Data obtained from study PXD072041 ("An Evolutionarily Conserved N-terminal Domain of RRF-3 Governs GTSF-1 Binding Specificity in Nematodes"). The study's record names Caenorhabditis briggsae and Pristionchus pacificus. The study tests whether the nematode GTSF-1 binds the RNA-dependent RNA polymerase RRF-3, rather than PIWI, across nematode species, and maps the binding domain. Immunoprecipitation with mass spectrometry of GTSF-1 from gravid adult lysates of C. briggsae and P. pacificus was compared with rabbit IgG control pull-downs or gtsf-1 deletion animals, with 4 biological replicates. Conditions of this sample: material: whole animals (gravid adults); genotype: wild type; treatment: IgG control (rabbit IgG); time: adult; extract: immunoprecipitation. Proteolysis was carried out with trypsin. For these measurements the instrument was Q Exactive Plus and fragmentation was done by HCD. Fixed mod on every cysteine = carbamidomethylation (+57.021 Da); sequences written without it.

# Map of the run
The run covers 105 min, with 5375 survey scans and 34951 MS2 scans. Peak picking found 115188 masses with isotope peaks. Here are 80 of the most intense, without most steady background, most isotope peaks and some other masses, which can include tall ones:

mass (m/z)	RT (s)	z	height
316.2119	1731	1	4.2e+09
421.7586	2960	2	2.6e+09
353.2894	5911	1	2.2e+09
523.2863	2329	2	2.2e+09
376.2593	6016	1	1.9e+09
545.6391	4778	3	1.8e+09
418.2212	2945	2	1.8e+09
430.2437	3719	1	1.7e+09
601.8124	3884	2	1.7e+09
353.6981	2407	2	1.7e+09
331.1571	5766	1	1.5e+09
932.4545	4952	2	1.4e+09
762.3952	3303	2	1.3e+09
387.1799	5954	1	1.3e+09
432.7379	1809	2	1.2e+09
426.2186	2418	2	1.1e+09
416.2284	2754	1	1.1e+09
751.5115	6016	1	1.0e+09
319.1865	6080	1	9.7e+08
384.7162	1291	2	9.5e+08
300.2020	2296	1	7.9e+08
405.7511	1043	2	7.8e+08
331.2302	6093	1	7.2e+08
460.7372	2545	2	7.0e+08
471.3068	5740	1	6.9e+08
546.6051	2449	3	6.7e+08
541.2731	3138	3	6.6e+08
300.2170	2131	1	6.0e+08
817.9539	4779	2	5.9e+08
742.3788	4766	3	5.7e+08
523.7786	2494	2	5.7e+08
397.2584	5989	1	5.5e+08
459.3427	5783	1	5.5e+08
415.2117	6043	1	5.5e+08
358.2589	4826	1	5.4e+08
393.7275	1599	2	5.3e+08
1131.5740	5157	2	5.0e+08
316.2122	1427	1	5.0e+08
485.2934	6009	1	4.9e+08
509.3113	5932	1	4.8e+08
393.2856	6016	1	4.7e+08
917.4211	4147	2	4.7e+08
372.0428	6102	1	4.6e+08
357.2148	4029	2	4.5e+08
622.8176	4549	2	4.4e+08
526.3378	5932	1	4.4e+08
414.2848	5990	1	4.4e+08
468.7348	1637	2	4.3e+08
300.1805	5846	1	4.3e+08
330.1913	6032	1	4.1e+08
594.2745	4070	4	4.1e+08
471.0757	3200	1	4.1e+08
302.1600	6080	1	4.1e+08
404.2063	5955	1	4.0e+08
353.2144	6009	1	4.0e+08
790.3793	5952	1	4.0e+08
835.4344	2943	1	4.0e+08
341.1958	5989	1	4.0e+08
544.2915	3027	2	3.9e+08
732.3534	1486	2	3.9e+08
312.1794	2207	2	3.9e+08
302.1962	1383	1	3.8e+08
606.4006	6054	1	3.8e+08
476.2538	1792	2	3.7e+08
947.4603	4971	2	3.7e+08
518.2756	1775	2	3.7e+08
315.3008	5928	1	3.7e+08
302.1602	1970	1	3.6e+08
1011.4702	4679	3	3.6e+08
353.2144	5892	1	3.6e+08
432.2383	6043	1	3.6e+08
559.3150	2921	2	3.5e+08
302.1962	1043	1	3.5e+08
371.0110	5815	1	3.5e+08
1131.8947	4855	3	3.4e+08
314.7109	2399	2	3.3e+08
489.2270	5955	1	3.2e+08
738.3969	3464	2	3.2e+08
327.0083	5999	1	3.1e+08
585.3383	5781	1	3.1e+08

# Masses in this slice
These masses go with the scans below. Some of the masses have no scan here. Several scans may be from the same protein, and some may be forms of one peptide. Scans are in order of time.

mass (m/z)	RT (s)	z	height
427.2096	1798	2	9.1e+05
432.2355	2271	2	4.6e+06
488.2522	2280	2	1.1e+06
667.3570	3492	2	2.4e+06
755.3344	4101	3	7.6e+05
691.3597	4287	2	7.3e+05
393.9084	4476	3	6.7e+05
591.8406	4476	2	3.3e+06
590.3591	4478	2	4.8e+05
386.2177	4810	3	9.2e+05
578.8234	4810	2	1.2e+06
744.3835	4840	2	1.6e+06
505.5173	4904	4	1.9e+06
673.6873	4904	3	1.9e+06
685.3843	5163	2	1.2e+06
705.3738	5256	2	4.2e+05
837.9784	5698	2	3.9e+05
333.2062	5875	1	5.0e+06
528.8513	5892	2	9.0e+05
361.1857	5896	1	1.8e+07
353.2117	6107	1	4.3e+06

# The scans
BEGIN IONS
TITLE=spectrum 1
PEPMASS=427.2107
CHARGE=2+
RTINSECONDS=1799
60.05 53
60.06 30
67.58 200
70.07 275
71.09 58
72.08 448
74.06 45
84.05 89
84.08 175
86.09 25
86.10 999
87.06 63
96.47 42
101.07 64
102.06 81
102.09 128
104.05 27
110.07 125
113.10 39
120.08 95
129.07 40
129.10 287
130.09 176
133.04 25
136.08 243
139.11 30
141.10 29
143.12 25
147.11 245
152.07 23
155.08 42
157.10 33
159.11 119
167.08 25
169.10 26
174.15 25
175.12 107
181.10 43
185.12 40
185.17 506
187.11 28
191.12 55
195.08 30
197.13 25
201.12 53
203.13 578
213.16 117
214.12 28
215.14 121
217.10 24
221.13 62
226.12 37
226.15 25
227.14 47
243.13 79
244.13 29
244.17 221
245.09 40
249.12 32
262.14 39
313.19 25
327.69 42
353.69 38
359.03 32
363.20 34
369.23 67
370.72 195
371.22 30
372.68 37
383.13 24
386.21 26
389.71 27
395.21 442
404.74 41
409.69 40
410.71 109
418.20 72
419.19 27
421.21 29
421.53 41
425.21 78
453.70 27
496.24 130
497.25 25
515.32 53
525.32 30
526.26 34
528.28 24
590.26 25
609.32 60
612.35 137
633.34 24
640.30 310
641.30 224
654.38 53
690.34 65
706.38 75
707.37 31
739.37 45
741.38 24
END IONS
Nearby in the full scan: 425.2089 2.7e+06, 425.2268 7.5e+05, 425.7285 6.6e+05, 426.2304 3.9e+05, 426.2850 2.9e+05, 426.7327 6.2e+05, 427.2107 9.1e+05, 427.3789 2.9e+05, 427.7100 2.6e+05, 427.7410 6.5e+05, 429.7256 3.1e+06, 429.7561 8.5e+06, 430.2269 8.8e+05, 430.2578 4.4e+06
Candidate: M[Oxidation]PLAYDK
Match probability: 0.99
Protein: acid phosphatase (WBGene00093585, A0A2A6CEC8, Pristionchus pacificus)
Ions assigned: 86.10 (immonium L/I) | 395.21 (prec-CH4SO^2) | 129.10 (y_1-H2O) | 70.07 (immonium P) | 147.11 (y_1) | 136.08 (immonium Y) | 130.09 (y_1-NH3) | 84.08 (immonium K-NH3) | 496.24 (y_4) | 425.21 (y_3) | 706.38 (y_6) | 418.20 (prec-H2O^2) | 609.32 (y_5) | 181.10 (b_2-CH4SO) | 245.09 (b_2) | 262.14 (y_2) | 353.69 (y_6^2) | 244.13 (y_2-H2O) | 104.05 (immonium M) | 528.28 (b_5-CH4SO) | 217.10 (a_2)

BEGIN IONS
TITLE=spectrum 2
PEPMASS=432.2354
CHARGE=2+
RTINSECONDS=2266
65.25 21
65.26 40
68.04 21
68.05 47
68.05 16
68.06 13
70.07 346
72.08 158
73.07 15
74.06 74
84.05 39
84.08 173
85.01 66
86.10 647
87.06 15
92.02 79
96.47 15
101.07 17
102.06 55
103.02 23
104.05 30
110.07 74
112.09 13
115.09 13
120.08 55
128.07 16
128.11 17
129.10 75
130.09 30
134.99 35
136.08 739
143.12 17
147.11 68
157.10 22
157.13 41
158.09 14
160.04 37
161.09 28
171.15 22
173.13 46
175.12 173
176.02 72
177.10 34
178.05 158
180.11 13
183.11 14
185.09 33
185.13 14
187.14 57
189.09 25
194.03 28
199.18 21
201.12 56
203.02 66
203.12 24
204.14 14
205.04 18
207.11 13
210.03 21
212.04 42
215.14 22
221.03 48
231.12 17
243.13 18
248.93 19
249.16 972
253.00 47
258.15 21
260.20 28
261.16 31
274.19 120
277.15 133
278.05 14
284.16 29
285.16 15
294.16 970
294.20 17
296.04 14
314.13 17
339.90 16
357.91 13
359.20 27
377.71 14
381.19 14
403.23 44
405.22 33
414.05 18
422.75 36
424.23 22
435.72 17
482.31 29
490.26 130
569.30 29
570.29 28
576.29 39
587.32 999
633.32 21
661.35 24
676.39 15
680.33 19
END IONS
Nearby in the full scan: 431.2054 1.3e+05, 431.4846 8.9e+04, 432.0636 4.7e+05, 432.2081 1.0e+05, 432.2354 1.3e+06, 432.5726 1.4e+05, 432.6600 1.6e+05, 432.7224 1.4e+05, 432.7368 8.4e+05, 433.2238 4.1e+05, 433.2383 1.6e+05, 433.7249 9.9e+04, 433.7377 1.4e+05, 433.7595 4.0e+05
Candidate: YIPSEVR
Match probability: 0.95
Protein: acid phosphatase (WBGene00093585, A0A2A6CEC8, Pristionchus pacificus)
Ions assigned: 587.32 (y_5) | 249.16 (a_2) | 294.16 (y_5^2) | 136.08 (immonium Y) | 86.10 (immonium L/I) | 70.07 (immonium P) | 175.12 (y_1) | 72.08 (immonium V) | 277.15 (b_2) | 490.26 (y_4) | 274.19 (y_2) | 102.06 (immonium E) | 403.23 (y_3) | 84.05 (immonium E-H2O) | 185.09 (int(PS)) | 569.30 (y_5-H2O) | 570.29 (y_5-NH3) | 157.10 (int(PS-CO)) | 314.13 (int(PSE)) | 158.09 (y_1-NH3) | 112.09 (immonium R-NH3)

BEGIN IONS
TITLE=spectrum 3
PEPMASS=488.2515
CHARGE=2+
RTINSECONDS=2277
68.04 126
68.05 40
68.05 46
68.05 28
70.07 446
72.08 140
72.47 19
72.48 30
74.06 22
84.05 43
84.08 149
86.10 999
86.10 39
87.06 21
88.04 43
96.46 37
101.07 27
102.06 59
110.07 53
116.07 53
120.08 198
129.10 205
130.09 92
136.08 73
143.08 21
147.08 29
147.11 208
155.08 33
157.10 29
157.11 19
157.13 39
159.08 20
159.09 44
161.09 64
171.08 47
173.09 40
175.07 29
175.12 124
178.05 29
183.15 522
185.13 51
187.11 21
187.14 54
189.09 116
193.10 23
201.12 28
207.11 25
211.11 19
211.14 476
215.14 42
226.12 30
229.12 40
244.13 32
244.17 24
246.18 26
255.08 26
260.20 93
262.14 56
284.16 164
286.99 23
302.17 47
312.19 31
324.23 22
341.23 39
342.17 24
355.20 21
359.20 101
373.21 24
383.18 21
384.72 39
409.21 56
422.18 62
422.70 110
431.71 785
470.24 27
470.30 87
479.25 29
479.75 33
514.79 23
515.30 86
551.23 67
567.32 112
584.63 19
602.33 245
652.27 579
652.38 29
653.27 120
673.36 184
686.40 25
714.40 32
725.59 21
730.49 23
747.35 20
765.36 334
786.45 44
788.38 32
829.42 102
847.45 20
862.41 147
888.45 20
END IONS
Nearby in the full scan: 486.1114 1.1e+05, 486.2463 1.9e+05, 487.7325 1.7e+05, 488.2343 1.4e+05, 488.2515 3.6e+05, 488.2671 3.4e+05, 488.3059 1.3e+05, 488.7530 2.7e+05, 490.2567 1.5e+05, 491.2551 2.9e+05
Candidate: LPITESCR
Match probability: 0.99
Protein: UDP-glucose 4-epimerase (WBGene00106915, A0A2A6CI32, Pristionchus pacificus)
Ions assigned: 86.10 (immonium L/I) | 431.71 (y_7^2) | 652.27 (y_5) | 183.15 (a_2) | 211.14 (b_2) | 70.07 (immonium P) | 765.36 (y_6) | 862.41 (y_7) | 175.12 (y_1) | 422.70 (y_7-H2O^2) | 551.23 (y_4) | 422.18 (y_3) | 102.06 (immonium E) | 187.14 (int(IT-CO)) | 84.05 (immonium E-H2O) | 215.14 (int(IT)) | 312.19 (int(PIT)) | 74.06 (immonium T) | 324.23 (b_3) | 383.18 (y_6^2) | 747.35 (y_6-H2O) | 157.11 (y_1-H2O)

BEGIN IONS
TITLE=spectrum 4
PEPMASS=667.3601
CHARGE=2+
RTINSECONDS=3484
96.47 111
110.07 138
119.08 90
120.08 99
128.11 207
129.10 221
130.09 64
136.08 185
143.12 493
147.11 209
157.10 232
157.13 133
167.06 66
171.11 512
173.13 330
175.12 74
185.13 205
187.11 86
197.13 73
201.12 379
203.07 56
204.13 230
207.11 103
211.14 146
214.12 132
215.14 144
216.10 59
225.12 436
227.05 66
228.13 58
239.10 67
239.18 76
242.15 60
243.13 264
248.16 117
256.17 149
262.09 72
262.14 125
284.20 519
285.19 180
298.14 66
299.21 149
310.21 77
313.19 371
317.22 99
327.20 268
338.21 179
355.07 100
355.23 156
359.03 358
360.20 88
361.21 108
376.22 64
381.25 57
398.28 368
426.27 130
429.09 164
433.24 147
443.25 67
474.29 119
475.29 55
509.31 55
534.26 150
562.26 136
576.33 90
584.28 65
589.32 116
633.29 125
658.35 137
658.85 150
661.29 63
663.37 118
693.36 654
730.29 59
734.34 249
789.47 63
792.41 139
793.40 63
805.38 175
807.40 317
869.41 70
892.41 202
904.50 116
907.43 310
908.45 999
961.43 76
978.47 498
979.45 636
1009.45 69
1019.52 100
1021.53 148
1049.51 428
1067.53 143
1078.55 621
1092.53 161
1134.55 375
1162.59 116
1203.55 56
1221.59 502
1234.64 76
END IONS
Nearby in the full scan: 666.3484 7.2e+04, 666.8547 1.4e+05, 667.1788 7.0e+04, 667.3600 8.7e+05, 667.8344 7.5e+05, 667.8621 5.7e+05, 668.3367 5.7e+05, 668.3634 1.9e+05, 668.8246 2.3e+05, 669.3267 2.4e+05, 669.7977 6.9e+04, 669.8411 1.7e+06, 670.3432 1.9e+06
Candidate: VGVGITNPYGQTK
Match probability: 0.99
Protein: a variant or close relative of UDP-glucose 4-epimerase (WBGene00106915, A0A2A6CI32, Pristionchus pacificus)
Ions assigned: 908.45 (y_8) | 693.36 (y_6) | 1078.55 (y_10) | 313.19 (b_4) | 398.28 (a_5) | 807.40 (y_7) | 327.20 (int(GVGI)) | 157.10 (b_2) | 129.10 (a_2) | 147.11 (y_1) | 136.08 (immonium Y) | 285.19 (a_4) | 658.85 (prec-H2O^2 iso1) | 256.17 (b_3) | 1021.53 (y_9) | 433.24 (y_4) | 658.35 (prec-H2O^2) | 214.12 (int(GVG)) | 426.27 (b_5) | 248.16 (y_2) | 589.32 (y_11^2) | 1234.64 (y_12) | 130.09 (y_1-NH3) | 376.22 (y_3) | 509.31 (b_6-H2O)

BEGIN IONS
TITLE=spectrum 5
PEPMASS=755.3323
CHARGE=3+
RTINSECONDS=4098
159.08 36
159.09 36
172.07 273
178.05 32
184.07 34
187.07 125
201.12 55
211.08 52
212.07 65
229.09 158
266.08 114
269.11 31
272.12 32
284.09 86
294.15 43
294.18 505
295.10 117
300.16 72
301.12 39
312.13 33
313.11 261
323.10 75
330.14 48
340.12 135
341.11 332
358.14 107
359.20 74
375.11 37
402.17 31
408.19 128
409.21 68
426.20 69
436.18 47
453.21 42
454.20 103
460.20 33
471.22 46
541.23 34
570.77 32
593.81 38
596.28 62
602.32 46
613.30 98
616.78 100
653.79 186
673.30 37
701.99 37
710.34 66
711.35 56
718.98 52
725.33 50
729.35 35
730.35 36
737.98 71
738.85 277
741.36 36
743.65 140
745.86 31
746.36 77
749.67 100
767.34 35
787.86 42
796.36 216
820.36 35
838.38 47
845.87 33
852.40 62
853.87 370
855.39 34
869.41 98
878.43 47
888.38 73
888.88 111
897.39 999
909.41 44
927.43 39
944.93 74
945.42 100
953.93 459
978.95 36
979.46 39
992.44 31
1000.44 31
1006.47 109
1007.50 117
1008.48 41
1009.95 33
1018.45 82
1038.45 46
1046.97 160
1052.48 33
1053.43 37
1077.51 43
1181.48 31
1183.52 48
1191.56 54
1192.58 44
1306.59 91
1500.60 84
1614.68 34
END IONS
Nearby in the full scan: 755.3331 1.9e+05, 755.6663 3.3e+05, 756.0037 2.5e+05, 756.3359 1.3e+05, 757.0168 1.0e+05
Candidate: GNGELSDDGIDNAHQQGFDFK
Match probability: 0.99
Protein: acid phosphatase (WBGene00093585, A0A2A6CEC8, Pristionchus pacificus)
Ions assigned: 897.39 (y_16^2) | 294.18 (y_2) | 953.93 (y_17^2) | 853.87 (y_15^2) | 341.11 (b_4-NH3) | 738.85 (y_13^2) | 172.07 (b_2) | 796.36 (y_14^2) | 653.79 (y_11^2) | 1046.97 (y_19^2) | 229.09 (b_3) | 340.12 (b_4-H2O) | 187.07 (int(GE)) | 888.88 (y_16-NH3^2) | 1006.47 (y_8) | 358.14 (b_4) | 454.20 (b_5-NH3) | 945.42 (y_17-NH3^2) | 869.41 (y_7) | 613.30 (y_5) | 1306.59 (y_11) | 1018.45 (y_18^2) | 944.93 (y_17-H2O^2) | 888.38 (y_16-H2O^2) | 300.16 (int(GEL)) | 426.20 (y_7-H2O^2) | 409.21 (y_3) | 710.34 (y_12^2) | 212.07 (b_3-NH3) | 596.28 (y_10^2) | 852.40 (y_7-NH3) | 201.12 (int(LS)) | 1191.56 (y_10) | 211.08 (b_3-H2O) | 330.14 (a_4) | 471.22 (b_5) | 1038.45 (y_19-NH3^2) | 1077.51 (y_9) | 453.21 (b_5-H2O) | 787.86 (y_14-NH3^2) | 301.12 (int(NGE)) | 375.11 (int(SDDG)) | 159.08 (int(GE-CO)) | 741.36 (y_6) | 541.23 (b_6-NH3) | 1009.95 (y_18-NH3^2)

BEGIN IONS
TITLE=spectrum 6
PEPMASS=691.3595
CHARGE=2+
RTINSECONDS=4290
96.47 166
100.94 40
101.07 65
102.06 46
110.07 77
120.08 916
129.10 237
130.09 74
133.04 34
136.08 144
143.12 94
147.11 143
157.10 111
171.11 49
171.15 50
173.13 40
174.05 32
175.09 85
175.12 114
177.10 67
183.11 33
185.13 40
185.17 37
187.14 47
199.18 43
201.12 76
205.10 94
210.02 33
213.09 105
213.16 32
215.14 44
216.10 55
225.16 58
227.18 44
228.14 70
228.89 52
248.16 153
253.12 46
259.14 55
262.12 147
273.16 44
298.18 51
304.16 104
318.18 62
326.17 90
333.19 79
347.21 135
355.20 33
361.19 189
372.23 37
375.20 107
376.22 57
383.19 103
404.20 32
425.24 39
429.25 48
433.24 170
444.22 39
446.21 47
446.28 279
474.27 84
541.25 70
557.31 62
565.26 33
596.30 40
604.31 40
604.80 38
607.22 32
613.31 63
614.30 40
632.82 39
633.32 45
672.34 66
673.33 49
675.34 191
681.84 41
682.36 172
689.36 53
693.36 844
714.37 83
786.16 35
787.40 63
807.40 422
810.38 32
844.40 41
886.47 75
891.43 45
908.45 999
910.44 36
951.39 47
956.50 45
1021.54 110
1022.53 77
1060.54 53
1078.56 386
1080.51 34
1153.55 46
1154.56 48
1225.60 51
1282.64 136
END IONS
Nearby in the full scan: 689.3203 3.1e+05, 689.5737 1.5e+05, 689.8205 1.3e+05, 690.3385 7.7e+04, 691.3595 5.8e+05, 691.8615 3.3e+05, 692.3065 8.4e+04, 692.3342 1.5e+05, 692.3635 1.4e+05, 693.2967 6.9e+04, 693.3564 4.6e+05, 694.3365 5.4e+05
Candidate: VGFGITNPYGQTK
Match probability: 0.99
Protein: UDP-glucose 4-epimerase (WBGene00106915, A0A2A6CI32, Pristionchus pacificus)
Ions assigned: 908.45 (y_8) | 120.08 (immonium F) | 693.36 (y_6) | 807.40 (y_7) | 1078.56 (y_10) | 446.28 (a_5) | 129.10 (a_2) | 675.34 (y_6-H2O) | 361.19 (b_4) | 682.36 (prec-H2O^2) | 433.24 (y_4) | 248.16 (y_2) | 262.12 (int(GFG)) | 136.08 (immonium Y) | 147.11 (y_1) | 1282.64 (y_12) | 157.10 (b_2) | 1021.54 (y_9) | 375.20 (int(GFGI)) | 304.16 (b_3) | 143.12 (int(GI-CO)) | 205.10 (int(GF)) | 474.27 (b_5) | 333.19 (a_4) | 130.09 (y_1-NH3) | 177.10 (int(GF-CO)) | 672.34 (b_7-NH3) | 101.07 (immonium Q) | 613.31 (y_11^2) | 557.31 (b_6-H2O) | 318.18 (int(FGI)) | 376.22 (y_3) | 216.10 (int(TN)) | 1060.54 (y_10-H2O) | 689.36 (b_7) | 1225.60 (y_11) | 171.11 (int(GI)) | 446.21 (y_8-NH3^2) | 187.14 (int(IT-CO)) | 891.43 (y_8-NH3) | 633.32 (y_12-NH3^2) | 215.14 (int(IT)) | 604.31 (y_11-H2O^2) | 596.30 (y_5) | 632.82 (y_12-H2O^2) | 604.80 (y_11-NH3^2) | 404.20 (y_7^2)

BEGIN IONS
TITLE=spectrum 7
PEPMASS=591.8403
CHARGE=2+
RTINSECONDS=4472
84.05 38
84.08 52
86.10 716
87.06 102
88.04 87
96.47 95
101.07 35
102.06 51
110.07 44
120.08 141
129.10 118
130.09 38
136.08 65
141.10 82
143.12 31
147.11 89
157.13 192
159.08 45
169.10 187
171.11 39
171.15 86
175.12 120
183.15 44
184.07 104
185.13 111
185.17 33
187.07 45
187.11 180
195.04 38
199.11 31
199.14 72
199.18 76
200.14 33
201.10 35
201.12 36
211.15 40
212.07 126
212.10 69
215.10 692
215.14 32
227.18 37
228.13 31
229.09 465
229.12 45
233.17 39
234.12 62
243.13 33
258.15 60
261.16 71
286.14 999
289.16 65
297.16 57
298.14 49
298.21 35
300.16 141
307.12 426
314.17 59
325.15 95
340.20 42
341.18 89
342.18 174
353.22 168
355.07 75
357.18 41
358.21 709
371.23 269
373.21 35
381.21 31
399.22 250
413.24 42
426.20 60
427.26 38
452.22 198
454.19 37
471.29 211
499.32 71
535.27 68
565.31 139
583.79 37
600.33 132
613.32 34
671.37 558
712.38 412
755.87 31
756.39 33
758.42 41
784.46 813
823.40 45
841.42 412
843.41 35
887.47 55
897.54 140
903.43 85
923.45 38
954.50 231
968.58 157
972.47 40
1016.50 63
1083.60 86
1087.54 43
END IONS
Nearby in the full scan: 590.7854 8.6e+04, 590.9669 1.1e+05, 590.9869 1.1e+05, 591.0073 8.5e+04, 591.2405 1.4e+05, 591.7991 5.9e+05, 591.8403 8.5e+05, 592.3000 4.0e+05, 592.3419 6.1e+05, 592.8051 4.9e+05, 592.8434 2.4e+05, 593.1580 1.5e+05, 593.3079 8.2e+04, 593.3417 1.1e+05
Candidate: VDAIIAELPNK
Match probability: 0.99
Protein: acid phosphatase (WBGene00093585, A0A2A6CEC8, Pristionchus pacificus)
Ions assigned: 286.14 (b_3) | 784.46 (y_7) | 86.10 (immonium L/I) | 358.21 (y_3) | 215.10 (b_2) | 671.37 (y_6) | 371.23 (a_4) | 399.22 (b_4) | 471.29 (y_4) | 157.13 (int(AI-CO)) | 187.11 (a_2) | 968.58 (y_9) | 300.16 (int(DAI)) | 897.54 (y_8) | 600.33 (y_5) | 129.10 (y_1-H2O) | 185.13 (int(AI)) | 87.06 (immonium N) | 147.11 (y_1) | 341.18 (y_3-NH3) | 88.04 (immonium D) | 1083.60 (y_10) | 199.18 (int(II-CO)) | 261.16 (y_2) | 212.10 (int(PN)) | 258.15 (a_3) | 314.17 (int(IAE)) | 84.08 (immonium K-NH3) | 102.06 (immonium E) | 159.08 (int(DA-CO)) | 187.07 (int(DA)) | 183.15 (int(LP-CO)) | 340.20 (y_3-H2O) | 413.24 (int(DAII)) | 211.15 (int(LP)) | 427.26 (int(IIAE)) | 130.09 (y_1-NH3) | 84.05 (immonium E-H2O) | 227.18 (int(II)) | 298.21 (int(AII)) | 243.13 (int(EL)) | 215.14 (int(EL-CO)) | 381.21 (b_4-H2O)

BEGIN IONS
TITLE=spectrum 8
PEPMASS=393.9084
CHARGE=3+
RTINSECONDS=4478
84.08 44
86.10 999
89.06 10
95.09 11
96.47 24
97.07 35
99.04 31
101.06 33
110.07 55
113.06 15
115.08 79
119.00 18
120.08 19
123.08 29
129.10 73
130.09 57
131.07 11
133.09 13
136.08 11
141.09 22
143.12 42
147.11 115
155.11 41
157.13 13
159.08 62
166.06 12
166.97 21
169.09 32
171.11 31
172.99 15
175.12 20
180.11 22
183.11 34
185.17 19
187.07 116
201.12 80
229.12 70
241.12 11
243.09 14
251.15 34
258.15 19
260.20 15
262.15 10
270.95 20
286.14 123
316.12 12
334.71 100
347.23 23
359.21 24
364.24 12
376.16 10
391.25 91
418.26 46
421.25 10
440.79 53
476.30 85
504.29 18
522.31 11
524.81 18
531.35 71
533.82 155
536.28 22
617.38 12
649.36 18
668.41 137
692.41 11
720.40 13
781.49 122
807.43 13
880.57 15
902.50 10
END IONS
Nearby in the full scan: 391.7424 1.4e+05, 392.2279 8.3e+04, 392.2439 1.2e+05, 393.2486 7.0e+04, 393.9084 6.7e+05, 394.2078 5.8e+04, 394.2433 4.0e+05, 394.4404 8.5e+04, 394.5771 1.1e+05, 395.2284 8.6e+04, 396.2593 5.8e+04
Candidate: IDAVIHLASLK
Match probability: 0.99
Protein: UDP-glucose 4-epimerase (WBGene00106915, A0A2A6CI32, Pristionchus pacificus)
Ions assigned: 86.10 (immonium L/I) | 533.82 (y_10^2) | 668.41 (y_6) | 286.14 (int(DAV)) | 781.49 (y_7) | 187.07 (int(DA)) | 147.11 (y_1) | 334.71 (y_6^2) | 391.25 (y_7^2) | 476.30 (y_9^2) | 201.12 (a_2) | 129.10 (y_1-H2O) | 531.35 (y_5) | 229.12 (b_2) | 159.08 (int(AS)) | 130.09 (y_1-NH3) | 110.07 (immonium H) | 440.79 (y_8^2) | 418.26 (y_4) | 84.08 (immonium K-NH3) | 143.12 (int(AV-CO)) | 251.15 (int(IH)) | 171.11 (int(AV)) | 347.23 (y_3) | 649.36 (b_6) | 524.81 (y_10-H2O^2) | 880.57 (y_8) | 260.20 (y_2) | 364.24 (int(IHL)) | 902.50 (b_9-H2O) | 421.25 (int(AVIH))

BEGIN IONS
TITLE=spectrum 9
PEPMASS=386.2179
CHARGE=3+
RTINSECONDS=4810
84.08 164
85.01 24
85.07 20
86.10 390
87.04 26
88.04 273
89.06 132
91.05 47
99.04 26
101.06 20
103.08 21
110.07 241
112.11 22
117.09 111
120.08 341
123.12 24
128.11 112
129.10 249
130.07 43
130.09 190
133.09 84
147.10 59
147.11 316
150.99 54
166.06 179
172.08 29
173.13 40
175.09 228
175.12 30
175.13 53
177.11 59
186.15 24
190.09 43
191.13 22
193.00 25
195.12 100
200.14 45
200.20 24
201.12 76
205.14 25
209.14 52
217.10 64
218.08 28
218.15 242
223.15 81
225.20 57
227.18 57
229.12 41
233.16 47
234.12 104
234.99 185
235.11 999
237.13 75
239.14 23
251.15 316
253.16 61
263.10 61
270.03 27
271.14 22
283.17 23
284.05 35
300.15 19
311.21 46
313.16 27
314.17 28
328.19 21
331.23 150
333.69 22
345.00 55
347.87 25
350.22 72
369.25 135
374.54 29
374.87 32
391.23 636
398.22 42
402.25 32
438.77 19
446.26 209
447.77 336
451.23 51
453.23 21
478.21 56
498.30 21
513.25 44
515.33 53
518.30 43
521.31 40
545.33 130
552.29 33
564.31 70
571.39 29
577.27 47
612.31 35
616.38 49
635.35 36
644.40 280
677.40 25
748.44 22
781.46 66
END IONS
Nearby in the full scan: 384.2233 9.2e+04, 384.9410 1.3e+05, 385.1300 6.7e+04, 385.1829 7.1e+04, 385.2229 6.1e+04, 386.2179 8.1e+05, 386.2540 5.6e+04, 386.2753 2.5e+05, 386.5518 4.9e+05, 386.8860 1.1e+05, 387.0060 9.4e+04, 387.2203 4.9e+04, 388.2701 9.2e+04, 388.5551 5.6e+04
Candidate: DFIHVVDLAK
Match probability: 0.99
Protein: UDP-glucose 4-epimerase (WBGene00106915, A0A2A6CI32, Pristionchus pacificus)
Ions assigned: 235.11 (a_2) | 391.23 (y_7^2) | 86.10 (immonium L/I) | 120.08 (immonium F) | 447.77 (y_8^2) | 251.15 (int(IH)) | 147.11 (y_1) | 644.40 (y_6) | 88.04 (a_1) | 129.10 (y_1-H2O) | 218.15 (y_2) | 110.07 (immonium H) | 446.26 (y_4) | 130.09 (y_1-NH3) | 84.08 (immonium K-NH3) | 331.23 (y_3) | 545.33 (y_5) | 223.15 (int(IH-CO)) | 201.12 (y_2-NH3) | 237.13 (int(HV)) | 350.22 (int(IHV)) | 781.46 (y_7) | 263.10 (b_2) | 209.14 (int(HV-CO)) | 451.23 (int(HVVD)) | 200.14 (y_2-H2O) | 513.25 (b_4) | 398.22 (int(FIH)) | 229.12 (int(DL)) | 521.31 (y_9^2) | 612.31 (b_5) | 314.17 (int(VVD)) | 347.87 (y_9^3) | 328.19 (int(VDL)) | 300.15 (int(DLA)) | 438.77 (y_8-H2O^2)

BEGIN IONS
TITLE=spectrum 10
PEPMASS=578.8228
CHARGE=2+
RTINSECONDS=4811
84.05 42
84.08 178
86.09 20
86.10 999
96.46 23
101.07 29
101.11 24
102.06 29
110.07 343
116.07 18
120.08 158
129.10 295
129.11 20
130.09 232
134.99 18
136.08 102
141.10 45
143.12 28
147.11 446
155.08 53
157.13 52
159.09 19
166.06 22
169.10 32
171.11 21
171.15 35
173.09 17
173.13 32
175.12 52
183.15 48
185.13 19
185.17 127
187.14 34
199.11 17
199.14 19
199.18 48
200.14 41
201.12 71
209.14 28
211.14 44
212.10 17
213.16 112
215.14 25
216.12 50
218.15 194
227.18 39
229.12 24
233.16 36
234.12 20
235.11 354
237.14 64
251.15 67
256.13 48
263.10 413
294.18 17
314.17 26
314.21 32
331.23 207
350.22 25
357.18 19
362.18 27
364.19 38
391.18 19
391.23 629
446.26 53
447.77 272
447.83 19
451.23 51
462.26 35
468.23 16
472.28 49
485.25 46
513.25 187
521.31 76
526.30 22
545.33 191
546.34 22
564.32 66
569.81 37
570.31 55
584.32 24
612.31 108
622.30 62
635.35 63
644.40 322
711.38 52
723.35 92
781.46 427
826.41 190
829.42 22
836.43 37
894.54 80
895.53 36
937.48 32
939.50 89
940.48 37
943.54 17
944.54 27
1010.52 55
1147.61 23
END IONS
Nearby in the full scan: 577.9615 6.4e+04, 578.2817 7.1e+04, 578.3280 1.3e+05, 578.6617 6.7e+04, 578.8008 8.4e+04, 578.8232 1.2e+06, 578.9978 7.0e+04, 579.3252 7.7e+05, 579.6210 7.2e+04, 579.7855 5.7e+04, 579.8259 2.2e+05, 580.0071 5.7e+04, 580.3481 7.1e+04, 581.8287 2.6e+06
The same neutral mass as scan 9, at another charge and at about the same time. The peaks in common include that scan's y_3, y_4, y_5, y_6, y_7, y_7^2, y_8^2 and y_9^2.
Candidate: DFIHVVDLAK
Match probability: 0.99
Protein: UDP-glucose 4-epimerase (WBGene00106915, A0A2A6CI32, Pristionchus pacificus)
Ions assigned: 86.10 (immonium L/I) | 391.23 (y_7^2) | 147.11 (y_1) | 781.46 (y_7) | 263.10 (b_2) | 235.11 (a_2) | 110.07 (immonium H) | 644.40 (y_6) | 129.10 (y_1-H2O) | 447.77 (y_8^2) | 130.09 (y_1-NH3) | 331.23 (y_3) | 218.15 (y_2) | 545.33 (y_5) | 826.41 (b_7) | 513.25 (b_4) | 84.08 (immonium K-NH3) | 120.08 (immonium F) | 612.31 (b_5) | 939.50 (b_8) | 894.54 (y_8) | 521.31 (y_9^2) | 201.12 (y_2-NH3) | 251.15 (int(IH)) | 237.14 (int(HV)) | 570.31 (prec-NH3^2) | 1010.52 (b_9) | 446.26 (y_4) | 711.38 (b_6) | 157.13 (int(LA-CO)) | 451.23 (int(HVVD)) | 485.25 (a_4) | 200.14 (y_2-H2O) | 569.81 (prec-H2O^2) | 171.15 (int(VV-CO)) | 314.21 (y_3-NH3) | 209.14 (int(HV-CO)) | 314.17 (int(VVD)) | 350.22 (int(IHV)) | 101.11 (immonium K) | 584.32 (a_5) | 229.12 (int(DL)) | 185.13 (int(LA)) | 199.14 (int(VV))

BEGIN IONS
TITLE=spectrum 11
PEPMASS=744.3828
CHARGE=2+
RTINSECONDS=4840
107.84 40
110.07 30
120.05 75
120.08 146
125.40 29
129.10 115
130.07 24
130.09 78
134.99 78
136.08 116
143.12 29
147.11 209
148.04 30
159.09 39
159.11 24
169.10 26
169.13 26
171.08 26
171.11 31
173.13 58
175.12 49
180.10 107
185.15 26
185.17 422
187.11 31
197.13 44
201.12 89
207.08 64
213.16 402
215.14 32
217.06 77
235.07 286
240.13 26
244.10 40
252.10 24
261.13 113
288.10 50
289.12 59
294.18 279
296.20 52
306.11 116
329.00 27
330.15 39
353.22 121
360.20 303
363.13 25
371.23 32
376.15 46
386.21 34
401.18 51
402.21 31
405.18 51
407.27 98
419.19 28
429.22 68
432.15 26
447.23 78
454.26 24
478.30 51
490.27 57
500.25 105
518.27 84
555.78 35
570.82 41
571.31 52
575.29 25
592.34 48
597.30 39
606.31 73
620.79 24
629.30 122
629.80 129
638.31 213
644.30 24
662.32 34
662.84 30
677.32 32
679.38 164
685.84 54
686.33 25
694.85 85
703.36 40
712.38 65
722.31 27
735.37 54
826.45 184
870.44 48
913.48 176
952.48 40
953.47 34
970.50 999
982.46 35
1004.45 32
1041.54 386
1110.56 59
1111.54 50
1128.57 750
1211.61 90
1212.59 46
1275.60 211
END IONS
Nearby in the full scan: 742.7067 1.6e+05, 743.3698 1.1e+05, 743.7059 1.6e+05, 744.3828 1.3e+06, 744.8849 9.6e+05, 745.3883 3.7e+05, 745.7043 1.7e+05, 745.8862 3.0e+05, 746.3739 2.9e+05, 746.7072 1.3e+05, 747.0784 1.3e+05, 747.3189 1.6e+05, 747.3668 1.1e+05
Candidate: VLM[Oxidation]SAGSFSNALFK
Match probability: 0.99
Protein: acid phosphatase (WBGene00093585, A0A2A6CEC8, Pristionchus pacificus)
Ions assigned: 970.50 (y_9) | 1128.57 (y_11) | 185.17 (a_2) | 213.16 (b_2) | 1041.54 (y_10) | 360.20 (b_3) | 235.07 (int(M[Oxidation]S)) | 294.18 (y_2) | 638.31 (y_12^2) | 1275.60 (y_12) | 147.11 (y_1) | 826.45 (y_7) | 913.48 (y_8) | 679.38 (y_6) | 120.08 (immonium F) | 629.80 (y_12-H2O^2 iso1) | 629.30 (y_12-H2O^2) | 306.11 (int(M[Oxidation]SA)) | 129.10 (y_1-H2O) | 261.13 (int(LM[Oxidation])) | 500.25 (b_5-H2O) | 407.27 (y_3) | 1211.61 (y_12-CH4SO) | 694.85 (y_13^2) | 518.27 (b_5) | 130.09 (y_1-NH3) | 447.23 (b_4) | 217.06 (int(M[Oxidation]S-H2O)) | 606.31 (y_12-CH4SO^2) | 429.22 (b_4-H2O) | 712.38 (prec-CH4SO^2) | 207.08 (int(M[Oxidation]S-CO)) | 1110.56 (y_11-H2O) | 490.27 (a_5) | 685.84 (y_13-H2O^2) | 735.37 (prec-H2O^2) | 296.20 (b_3-CH4SO) | 478.30 (y_4) | 1111.54 (y_11-NH3) | 288.10 (int(M[Oxidation]SA-H2O)) | 592.34 (y_5) | 952.48 (y_9-H2O) | 555.78 (y_11-H2O^2) | 953.47 (y_9-NH3) | 662.32 (b_7) | 662.84 (y_13-CH4SO^2) | 419.19 (int(LM[Oxidation]SA)) | 686.33 (y_13-NH3^2) | 575.29 (b_6) | 363.13 (int(M[Oxidation]SAG)) | 454.26 (b_5-CH4SO)

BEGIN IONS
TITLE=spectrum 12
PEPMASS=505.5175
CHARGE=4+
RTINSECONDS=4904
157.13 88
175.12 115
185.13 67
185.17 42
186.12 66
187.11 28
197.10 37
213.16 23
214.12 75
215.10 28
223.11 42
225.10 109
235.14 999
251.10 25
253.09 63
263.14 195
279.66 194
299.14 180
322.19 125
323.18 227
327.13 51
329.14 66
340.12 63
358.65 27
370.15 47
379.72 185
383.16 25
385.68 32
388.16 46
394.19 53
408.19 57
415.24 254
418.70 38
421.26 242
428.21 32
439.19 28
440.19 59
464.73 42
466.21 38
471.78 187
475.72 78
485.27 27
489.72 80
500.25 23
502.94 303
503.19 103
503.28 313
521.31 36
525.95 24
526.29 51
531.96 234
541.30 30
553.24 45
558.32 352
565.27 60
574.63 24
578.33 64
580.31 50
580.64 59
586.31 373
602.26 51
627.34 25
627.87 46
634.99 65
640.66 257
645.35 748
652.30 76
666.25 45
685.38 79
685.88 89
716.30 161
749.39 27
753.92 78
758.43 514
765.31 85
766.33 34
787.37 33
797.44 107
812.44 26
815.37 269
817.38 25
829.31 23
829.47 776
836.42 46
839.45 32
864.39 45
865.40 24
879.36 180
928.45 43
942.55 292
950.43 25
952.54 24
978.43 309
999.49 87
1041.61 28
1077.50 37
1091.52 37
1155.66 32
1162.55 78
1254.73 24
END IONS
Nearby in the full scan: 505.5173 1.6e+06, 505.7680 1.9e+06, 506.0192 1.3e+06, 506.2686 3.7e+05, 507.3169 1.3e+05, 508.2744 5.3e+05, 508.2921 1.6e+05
Candidate: VYYSHDVNVLALSHVFR
Match probability: 0.99
Protein: acid phosphatase (WBGene00093585, A0A2A6CEC8, Pristionchus pacificus)
Ions assigned: 235.14 (a_2) | 829.47 (y_7) | 645.35 (y_5) | 758.43 (y_6) | 586.31 (y_15^3) | 558.32 (y_4) | 503.28 (y_13^3 iso1) | 978.43 (b_8) | 502.94 (y_13^3) | 942.55 (y_8) | 640.66 (y_16^3) | 415.24 (y_7^2) | 421.26 (y_3) | 531.96 (y_14^3) | 323.18 (y_5^2) | 263.14 (b_2) | 279.66 (y_4^2) | 471.78 (y_8^2) | 379.72 (y_6^2) | 299.14 (int(YY-CO)) | 322.19 (y_2) | 175.12 (y_1) | 225.10 (int(SH)) | 503.19 (int(YSHD)) | 685.88 (y_12^2 iso1) | 157.13 (int(LA-CO)) | 765.31 (b_6) | 489.72 (b_8^2) | 685.38 (y_12^2) | 753.92 (y_13^2) | 214.12 (int(VN)) | 185.13 (int(LA)) | 329.14 (int(DVN)) | 186.12 (int(VN-CO)) | 578.33 (y_10^2) | 253.09 (int(HD)) | 340.12 (int(SHD)) | 408.19 (b_3-H2O) | 327.13 (int(YY)) | 370.15 (int(YSH-H2O)) | 627.87 (y_11^2) | 388.16 (int(YSH)) | 864.39 (b_7) | 223.11 (int(YS-CO)) | 185.17 (int(VL-CO)) | 466.21 (int(HDVN)) | 1077.50 (b_9) | 197.10 (int(SH-CO)) | 521.31 (y_9^2) | 1155.66 (y_10) | 428.21 (int(DVNV)) | 187.11 (int(DV-CO)) | 215.10 (int(DV)) | 439.19 (int(SHDV)) | 1041.61 (y_9) | 812.44 (y_7-NH3) | 627.34 (y_5-H2O) | 383.16 (b_6^2) | 950.43 (a_8) | 251.10 (int(YS)) | 1254.73 (y_11) | 213.16 (int(VL))

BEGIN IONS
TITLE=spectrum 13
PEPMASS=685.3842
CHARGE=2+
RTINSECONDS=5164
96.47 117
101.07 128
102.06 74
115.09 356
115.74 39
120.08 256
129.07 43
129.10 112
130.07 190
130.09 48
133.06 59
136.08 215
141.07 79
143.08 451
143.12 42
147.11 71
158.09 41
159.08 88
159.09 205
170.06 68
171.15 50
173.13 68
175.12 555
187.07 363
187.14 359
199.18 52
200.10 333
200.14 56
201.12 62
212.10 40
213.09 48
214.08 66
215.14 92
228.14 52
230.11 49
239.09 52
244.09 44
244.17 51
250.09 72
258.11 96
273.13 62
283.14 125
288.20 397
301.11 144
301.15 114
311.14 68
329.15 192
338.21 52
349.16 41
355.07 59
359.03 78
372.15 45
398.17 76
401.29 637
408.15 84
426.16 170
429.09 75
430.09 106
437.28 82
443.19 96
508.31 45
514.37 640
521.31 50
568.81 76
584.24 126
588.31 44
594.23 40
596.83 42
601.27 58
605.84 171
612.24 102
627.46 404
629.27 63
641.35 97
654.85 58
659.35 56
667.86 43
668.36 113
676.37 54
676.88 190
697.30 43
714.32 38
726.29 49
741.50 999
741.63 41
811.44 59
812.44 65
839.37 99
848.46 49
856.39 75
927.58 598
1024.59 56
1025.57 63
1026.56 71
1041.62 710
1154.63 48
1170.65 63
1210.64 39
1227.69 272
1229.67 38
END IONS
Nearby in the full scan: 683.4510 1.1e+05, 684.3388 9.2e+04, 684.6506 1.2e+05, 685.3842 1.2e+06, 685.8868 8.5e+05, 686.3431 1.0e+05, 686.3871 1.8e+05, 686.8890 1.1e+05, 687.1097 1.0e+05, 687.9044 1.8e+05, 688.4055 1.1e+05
Candidate: AAGENWNIILLR
Match probability: 0.99
Protein: UDP-glucose 4-epimerase (WBGene00106915, A0A2A6CI32, Pristionchus pacificus)
Ions assigned: 741.50 (y_6) | 1041.62 (y_8) | 514.37 (y_4) | 401.29 (y_3) | 927.58 (y_7) | 175.12 (y_1) | 143.08 (b_2) | 627.46 (y_5) | 288.20 (y_2) | 187.07 (int(GE)) | 115.09 (a_2) | 200.10 (b_3) | 1227.69 (y_10) | 159.09 (immonium W) | 329.15 (b_4) | 676.88 (prec-NH3^2) | 605.84 (y_10-NH3^2) | 426.16 (b_5-NH3) | 301.11 (int(GEN)) | 101.07 (int(AG-CO)) | 301.15 (a_4) | 612.24 (b_6-NH3) | 839.37 (b_8-NH3) | 641.35 (y_11-NH3^2) | 443.19 (b_5) | 258.11 (int(AGE)) | 159.08 (int(GE-CO)) | 856.39 (b_8) | 102.06 (immonium E) | 311.14 (b_4-H2O) | 629.27 (b_6) | 601.27 (a_6) | 200.14 (int(NI-CO)) | 1024.59 (y_8-NH3) | 228.14 (int(NI)) | 521.31 (y_8^2) | 726.29 (b_7-NH3) | 372.15 (int(AGEN)) | 244.09 (int(EN)) | 129.07 (int(AG)) | 158.09 (y_1-NH3)

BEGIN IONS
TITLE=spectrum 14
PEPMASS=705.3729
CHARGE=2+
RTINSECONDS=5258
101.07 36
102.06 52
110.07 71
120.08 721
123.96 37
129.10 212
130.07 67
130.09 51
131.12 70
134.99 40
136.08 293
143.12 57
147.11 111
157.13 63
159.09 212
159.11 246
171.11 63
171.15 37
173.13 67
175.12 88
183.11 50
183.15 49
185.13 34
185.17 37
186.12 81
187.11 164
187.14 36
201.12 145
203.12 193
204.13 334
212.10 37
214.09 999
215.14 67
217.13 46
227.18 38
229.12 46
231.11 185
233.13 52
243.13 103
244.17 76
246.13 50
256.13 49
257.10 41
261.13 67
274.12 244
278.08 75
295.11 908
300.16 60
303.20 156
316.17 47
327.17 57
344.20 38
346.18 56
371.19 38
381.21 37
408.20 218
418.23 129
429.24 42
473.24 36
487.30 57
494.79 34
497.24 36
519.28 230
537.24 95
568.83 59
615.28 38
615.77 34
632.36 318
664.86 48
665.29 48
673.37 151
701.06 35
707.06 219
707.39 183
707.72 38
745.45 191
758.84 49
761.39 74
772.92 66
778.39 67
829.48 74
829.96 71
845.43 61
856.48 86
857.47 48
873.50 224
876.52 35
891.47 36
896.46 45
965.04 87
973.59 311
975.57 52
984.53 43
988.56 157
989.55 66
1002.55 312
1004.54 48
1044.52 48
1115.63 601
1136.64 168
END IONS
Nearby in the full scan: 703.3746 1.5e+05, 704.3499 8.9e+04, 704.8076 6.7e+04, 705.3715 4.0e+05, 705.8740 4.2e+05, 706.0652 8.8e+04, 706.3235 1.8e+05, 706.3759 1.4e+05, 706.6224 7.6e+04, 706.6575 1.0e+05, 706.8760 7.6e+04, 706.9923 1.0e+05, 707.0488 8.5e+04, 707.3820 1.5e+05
Candidate: FM[Oxidation]LEQILTDVGK
Match probability: 0.99
Protein: UDP-glucose 4-epimerase (WBGene00106915, A0A2A6CI32, Pristionchus pacificus)
Ions assigned: 295.11 (b_2) | 120.08 (immonium F) | 1115.63 (y_10) | 204.13 (y_2) | 632.36 (y_6) | 1002.55 (y_9) | 519.28 (y_5) | 873.50 (y_8) | 408.20 (b_3) | 129.10 (y_1-H2O) | 745.45 (y_7) | 231.11 (b_2-CH4SO) | 187.11 (y_2-NH3) | 303.20 (y_3) | 673.37 (prec-CH4SO^2) | 418.23 (y_4) | 147.11 (y_1) | 243.13 (int(LE)) | 537.24 (b_4) | 856.48 (y_8-NH3) | 186.12 (y_2-H2O) | 261.13 (int(M[Oxidation]L)) | 215.14 (int(LT)) | 102.06 (immonium E) | 233.13 (int(M[Oxidation]L-CO)) | 130.09 (y_1-NH3) | 665.29 (b_5) | 984.53 (y_9-H2O) | 227.18 (int(IL)) | 371.19 (int(LEQ)) | 344.20 (b_3-CH4SO) | 187.14 (int(LT-CO)) | 101.07 (immonium Q) | 891.47 (b_7) | 473.24 (b_4-CH4SO)

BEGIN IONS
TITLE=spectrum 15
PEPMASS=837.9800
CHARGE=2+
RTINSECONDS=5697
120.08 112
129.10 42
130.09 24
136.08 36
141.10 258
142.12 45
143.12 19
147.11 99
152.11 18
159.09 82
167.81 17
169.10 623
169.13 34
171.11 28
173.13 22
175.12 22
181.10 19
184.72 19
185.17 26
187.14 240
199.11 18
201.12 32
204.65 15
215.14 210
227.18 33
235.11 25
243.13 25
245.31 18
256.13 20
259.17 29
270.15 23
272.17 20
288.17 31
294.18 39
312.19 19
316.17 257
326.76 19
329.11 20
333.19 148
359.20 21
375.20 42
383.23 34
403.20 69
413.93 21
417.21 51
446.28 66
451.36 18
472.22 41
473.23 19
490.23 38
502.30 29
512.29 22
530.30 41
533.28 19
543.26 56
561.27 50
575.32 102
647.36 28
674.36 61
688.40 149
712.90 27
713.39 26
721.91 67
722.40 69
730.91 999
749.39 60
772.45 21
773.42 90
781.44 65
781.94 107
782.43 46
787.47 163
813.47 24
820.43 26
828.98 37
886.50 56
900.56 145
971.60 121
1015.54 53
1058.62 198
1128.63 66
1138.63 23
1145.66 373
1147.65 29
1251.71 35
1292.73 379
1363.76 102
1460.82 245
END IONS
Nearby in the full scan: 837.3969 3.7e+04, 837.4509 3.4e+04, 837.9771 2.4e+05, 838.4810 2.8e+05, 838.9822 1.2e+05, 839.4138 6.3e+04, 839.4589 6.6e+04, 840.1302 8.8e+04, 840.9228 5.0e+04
Candidate: ITPAFSSALVLELWK
Match probability: 0.99
Protein: acid phosphatase (WBGene00093585, A0A2A6CEC8, Pristionchus pacificus)
Ions assigned: 730.91 (y_13^2) | 169.10 (int(PA)) | 1292.73 (y_11) | 1145.66 (y_10) | 141.10 (int(PA-CO)) | 316.17 (y_2-NH3) | 1460.82 (y_13) | 187.14 (a_2) | 215.14 (b_2) | 1058.62 (y_9) | 787.47 (y_6) | 688.40 (y_5) | 333.19 (y_2) | 900.56 (y_7) | 971.60 (y_8) | 120.08 (immonium F) | 781.94 (y_14^2 iso1) | 1363.76 (y_12) | 575.32 (y_4) | 147.11 (y_1) | 159.09 (immonium W) | 403.20 (int(PAFS)) | 722.40 (y_13-NH3^2) | 721.91 (y_13-H2O^2) | 446.28 (y_3) | 1128.63 (y_10-NH3) | 781.44 (y_14^2) | 417.21 (int(TPAF)) | 129.10 (y_1-H2O) | 530.30 (b_5) | 294.18 (b_3-H2O) | 490.23 (int(PAFSS)) | 828.98 (prec-H2O^2) | 383.23 (b_4) | 502.30 (a_5) | 171.11 (int(TP-CO)) | 243.13 (int(LE)) | 235.11 (int(FS)) | 130.09 (y_1-NH3) | 270.15 (int(TPA)) | 512.29 (b_5-H2O) | 181.10 (int(TP-H2O)) | 312.19 (b_3) | 199.11 (int(TP))

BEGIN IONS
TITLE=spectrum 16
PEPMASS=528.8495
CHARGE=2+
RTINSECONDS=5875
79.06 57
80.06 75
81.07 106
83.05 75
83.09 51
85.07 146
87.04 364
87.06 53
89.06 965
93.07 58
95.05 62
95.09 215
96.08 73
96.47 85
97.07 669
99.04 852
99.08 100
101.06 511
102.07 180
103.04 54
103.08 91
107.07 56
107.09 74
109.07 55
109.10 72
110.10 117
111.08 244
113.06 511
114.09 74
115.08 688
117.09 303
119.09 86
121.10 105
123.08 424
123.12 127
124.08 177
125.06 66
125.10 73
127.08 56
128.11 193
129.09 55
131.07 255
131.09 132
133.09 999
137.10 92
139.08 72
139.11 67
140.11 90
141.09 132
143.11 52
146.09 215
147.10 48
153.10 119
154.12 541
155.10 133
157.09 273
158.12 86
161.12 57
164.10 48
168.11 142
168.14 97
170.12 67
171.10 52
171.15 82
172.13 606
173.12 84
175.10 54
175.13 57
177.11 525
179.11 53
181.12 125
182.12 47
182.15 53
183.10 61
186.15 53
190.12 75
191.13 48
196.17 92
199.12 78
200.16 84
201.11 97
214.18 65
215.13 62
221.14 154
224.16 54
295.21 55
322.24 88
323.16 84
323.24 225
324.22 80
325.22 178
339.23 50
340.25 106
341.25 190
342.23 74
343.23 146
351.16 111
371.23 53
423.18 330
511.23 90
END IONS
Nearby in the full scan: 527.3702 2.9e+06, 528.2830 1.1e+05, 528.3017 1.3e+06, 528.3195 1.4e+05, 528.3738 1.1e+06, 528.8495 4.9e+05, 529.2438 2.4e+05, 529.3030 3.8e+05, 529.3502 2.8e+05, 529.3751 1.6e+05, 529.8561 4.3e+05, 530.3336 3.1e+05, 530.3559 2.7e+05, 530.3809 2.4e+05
Candidate: no confident match

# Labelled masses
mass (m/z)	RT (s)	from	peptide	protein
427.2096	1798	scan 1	M[Oxidation]PLAYDK	acid phosphatase (A0A2A6CEC8)
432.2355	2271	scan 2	YIPSEVR	acid phosphatase (A0A2A6CEC8)
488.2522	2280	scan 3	LPITESCR	UDP-glucose 4-epimerase (A0A2A6CI32)
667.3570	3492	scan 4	VGVGITNPYGQTK	a variant or close relative of UDP-glucose 4-epimerase (A0A2A6CI32)
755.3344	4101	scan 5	GNGELSDDGIDNAHQQGFDFK	acid phosphatase (A0A2A6CEC8)
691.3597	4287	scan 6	VGFGITNPYGQTK	UDP-glucose 4-epimerase (A0A2A6CI32)
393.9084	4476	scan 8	IDAVIHLASLK	UDP-glucose 4-epimerase (A0A2A6CI32)
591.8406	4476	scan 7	VDAIIAELPNK	acid phosphatase (A0A2A6CEC8)
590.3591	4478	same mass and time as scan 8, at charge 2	IDAVIHLASLK	UDP-glucose 4-epimerase (A0A2A6CI32)
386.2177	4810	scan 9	DFIHVVDLAK	UDP-glucose 4-epimerase (A0A2A6CI32)
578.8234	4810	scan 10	DFIHVVDLAK	UDP-glucose 4-epimerase (A0A2A6CI32)
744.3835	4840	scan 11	VLM[Oxidation]SAGSFSNALFK	acid phosphatase (A0A2A6CEC8)
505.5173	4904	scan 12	VYYSHDVNVLALSHVFR	acid phosphatase (A0A2A6CEC8)
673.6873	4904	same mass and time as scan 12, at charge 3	VYYSHDVNVLALSHVFR	acid phosphatase (A0A2A6CEC8)
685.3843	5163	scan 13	AAGENWNIILLR	UDP-glucose 4-epimerase (A0A2A6CI32)
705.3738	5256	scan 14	FM[Oxidation]LEQILTDVGK	UDP-glucose 4-epimerase (A0A2A6CI32)
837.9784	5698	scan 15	ITPAFSSALVLELWK	acid phosphatase (A0A2A6CEC8)
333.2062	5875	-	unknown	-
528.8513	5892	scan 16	unknown	-
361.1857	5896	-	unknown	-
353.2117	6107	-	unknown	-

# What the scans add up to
- Scans 1, 2, 5, 7, 11, 12 and 15: 7 peptides of acid phosphatase (WBGene00093585, A0A2A6CEC8, Pristionchus pacificus). These scans cover residues 384-404, 418-424, 433-446, 519-529, 533-539, 605-621 and 629-643 of its 696 residues.
- Scans 3, 4, 6, 8, 9, 10, 13 and 14: 7 peptides of UDP-glucose 4-epimerase (WBGene00106915, A0A2A6CI32, Pristionchus pacificus) or of its close relatives.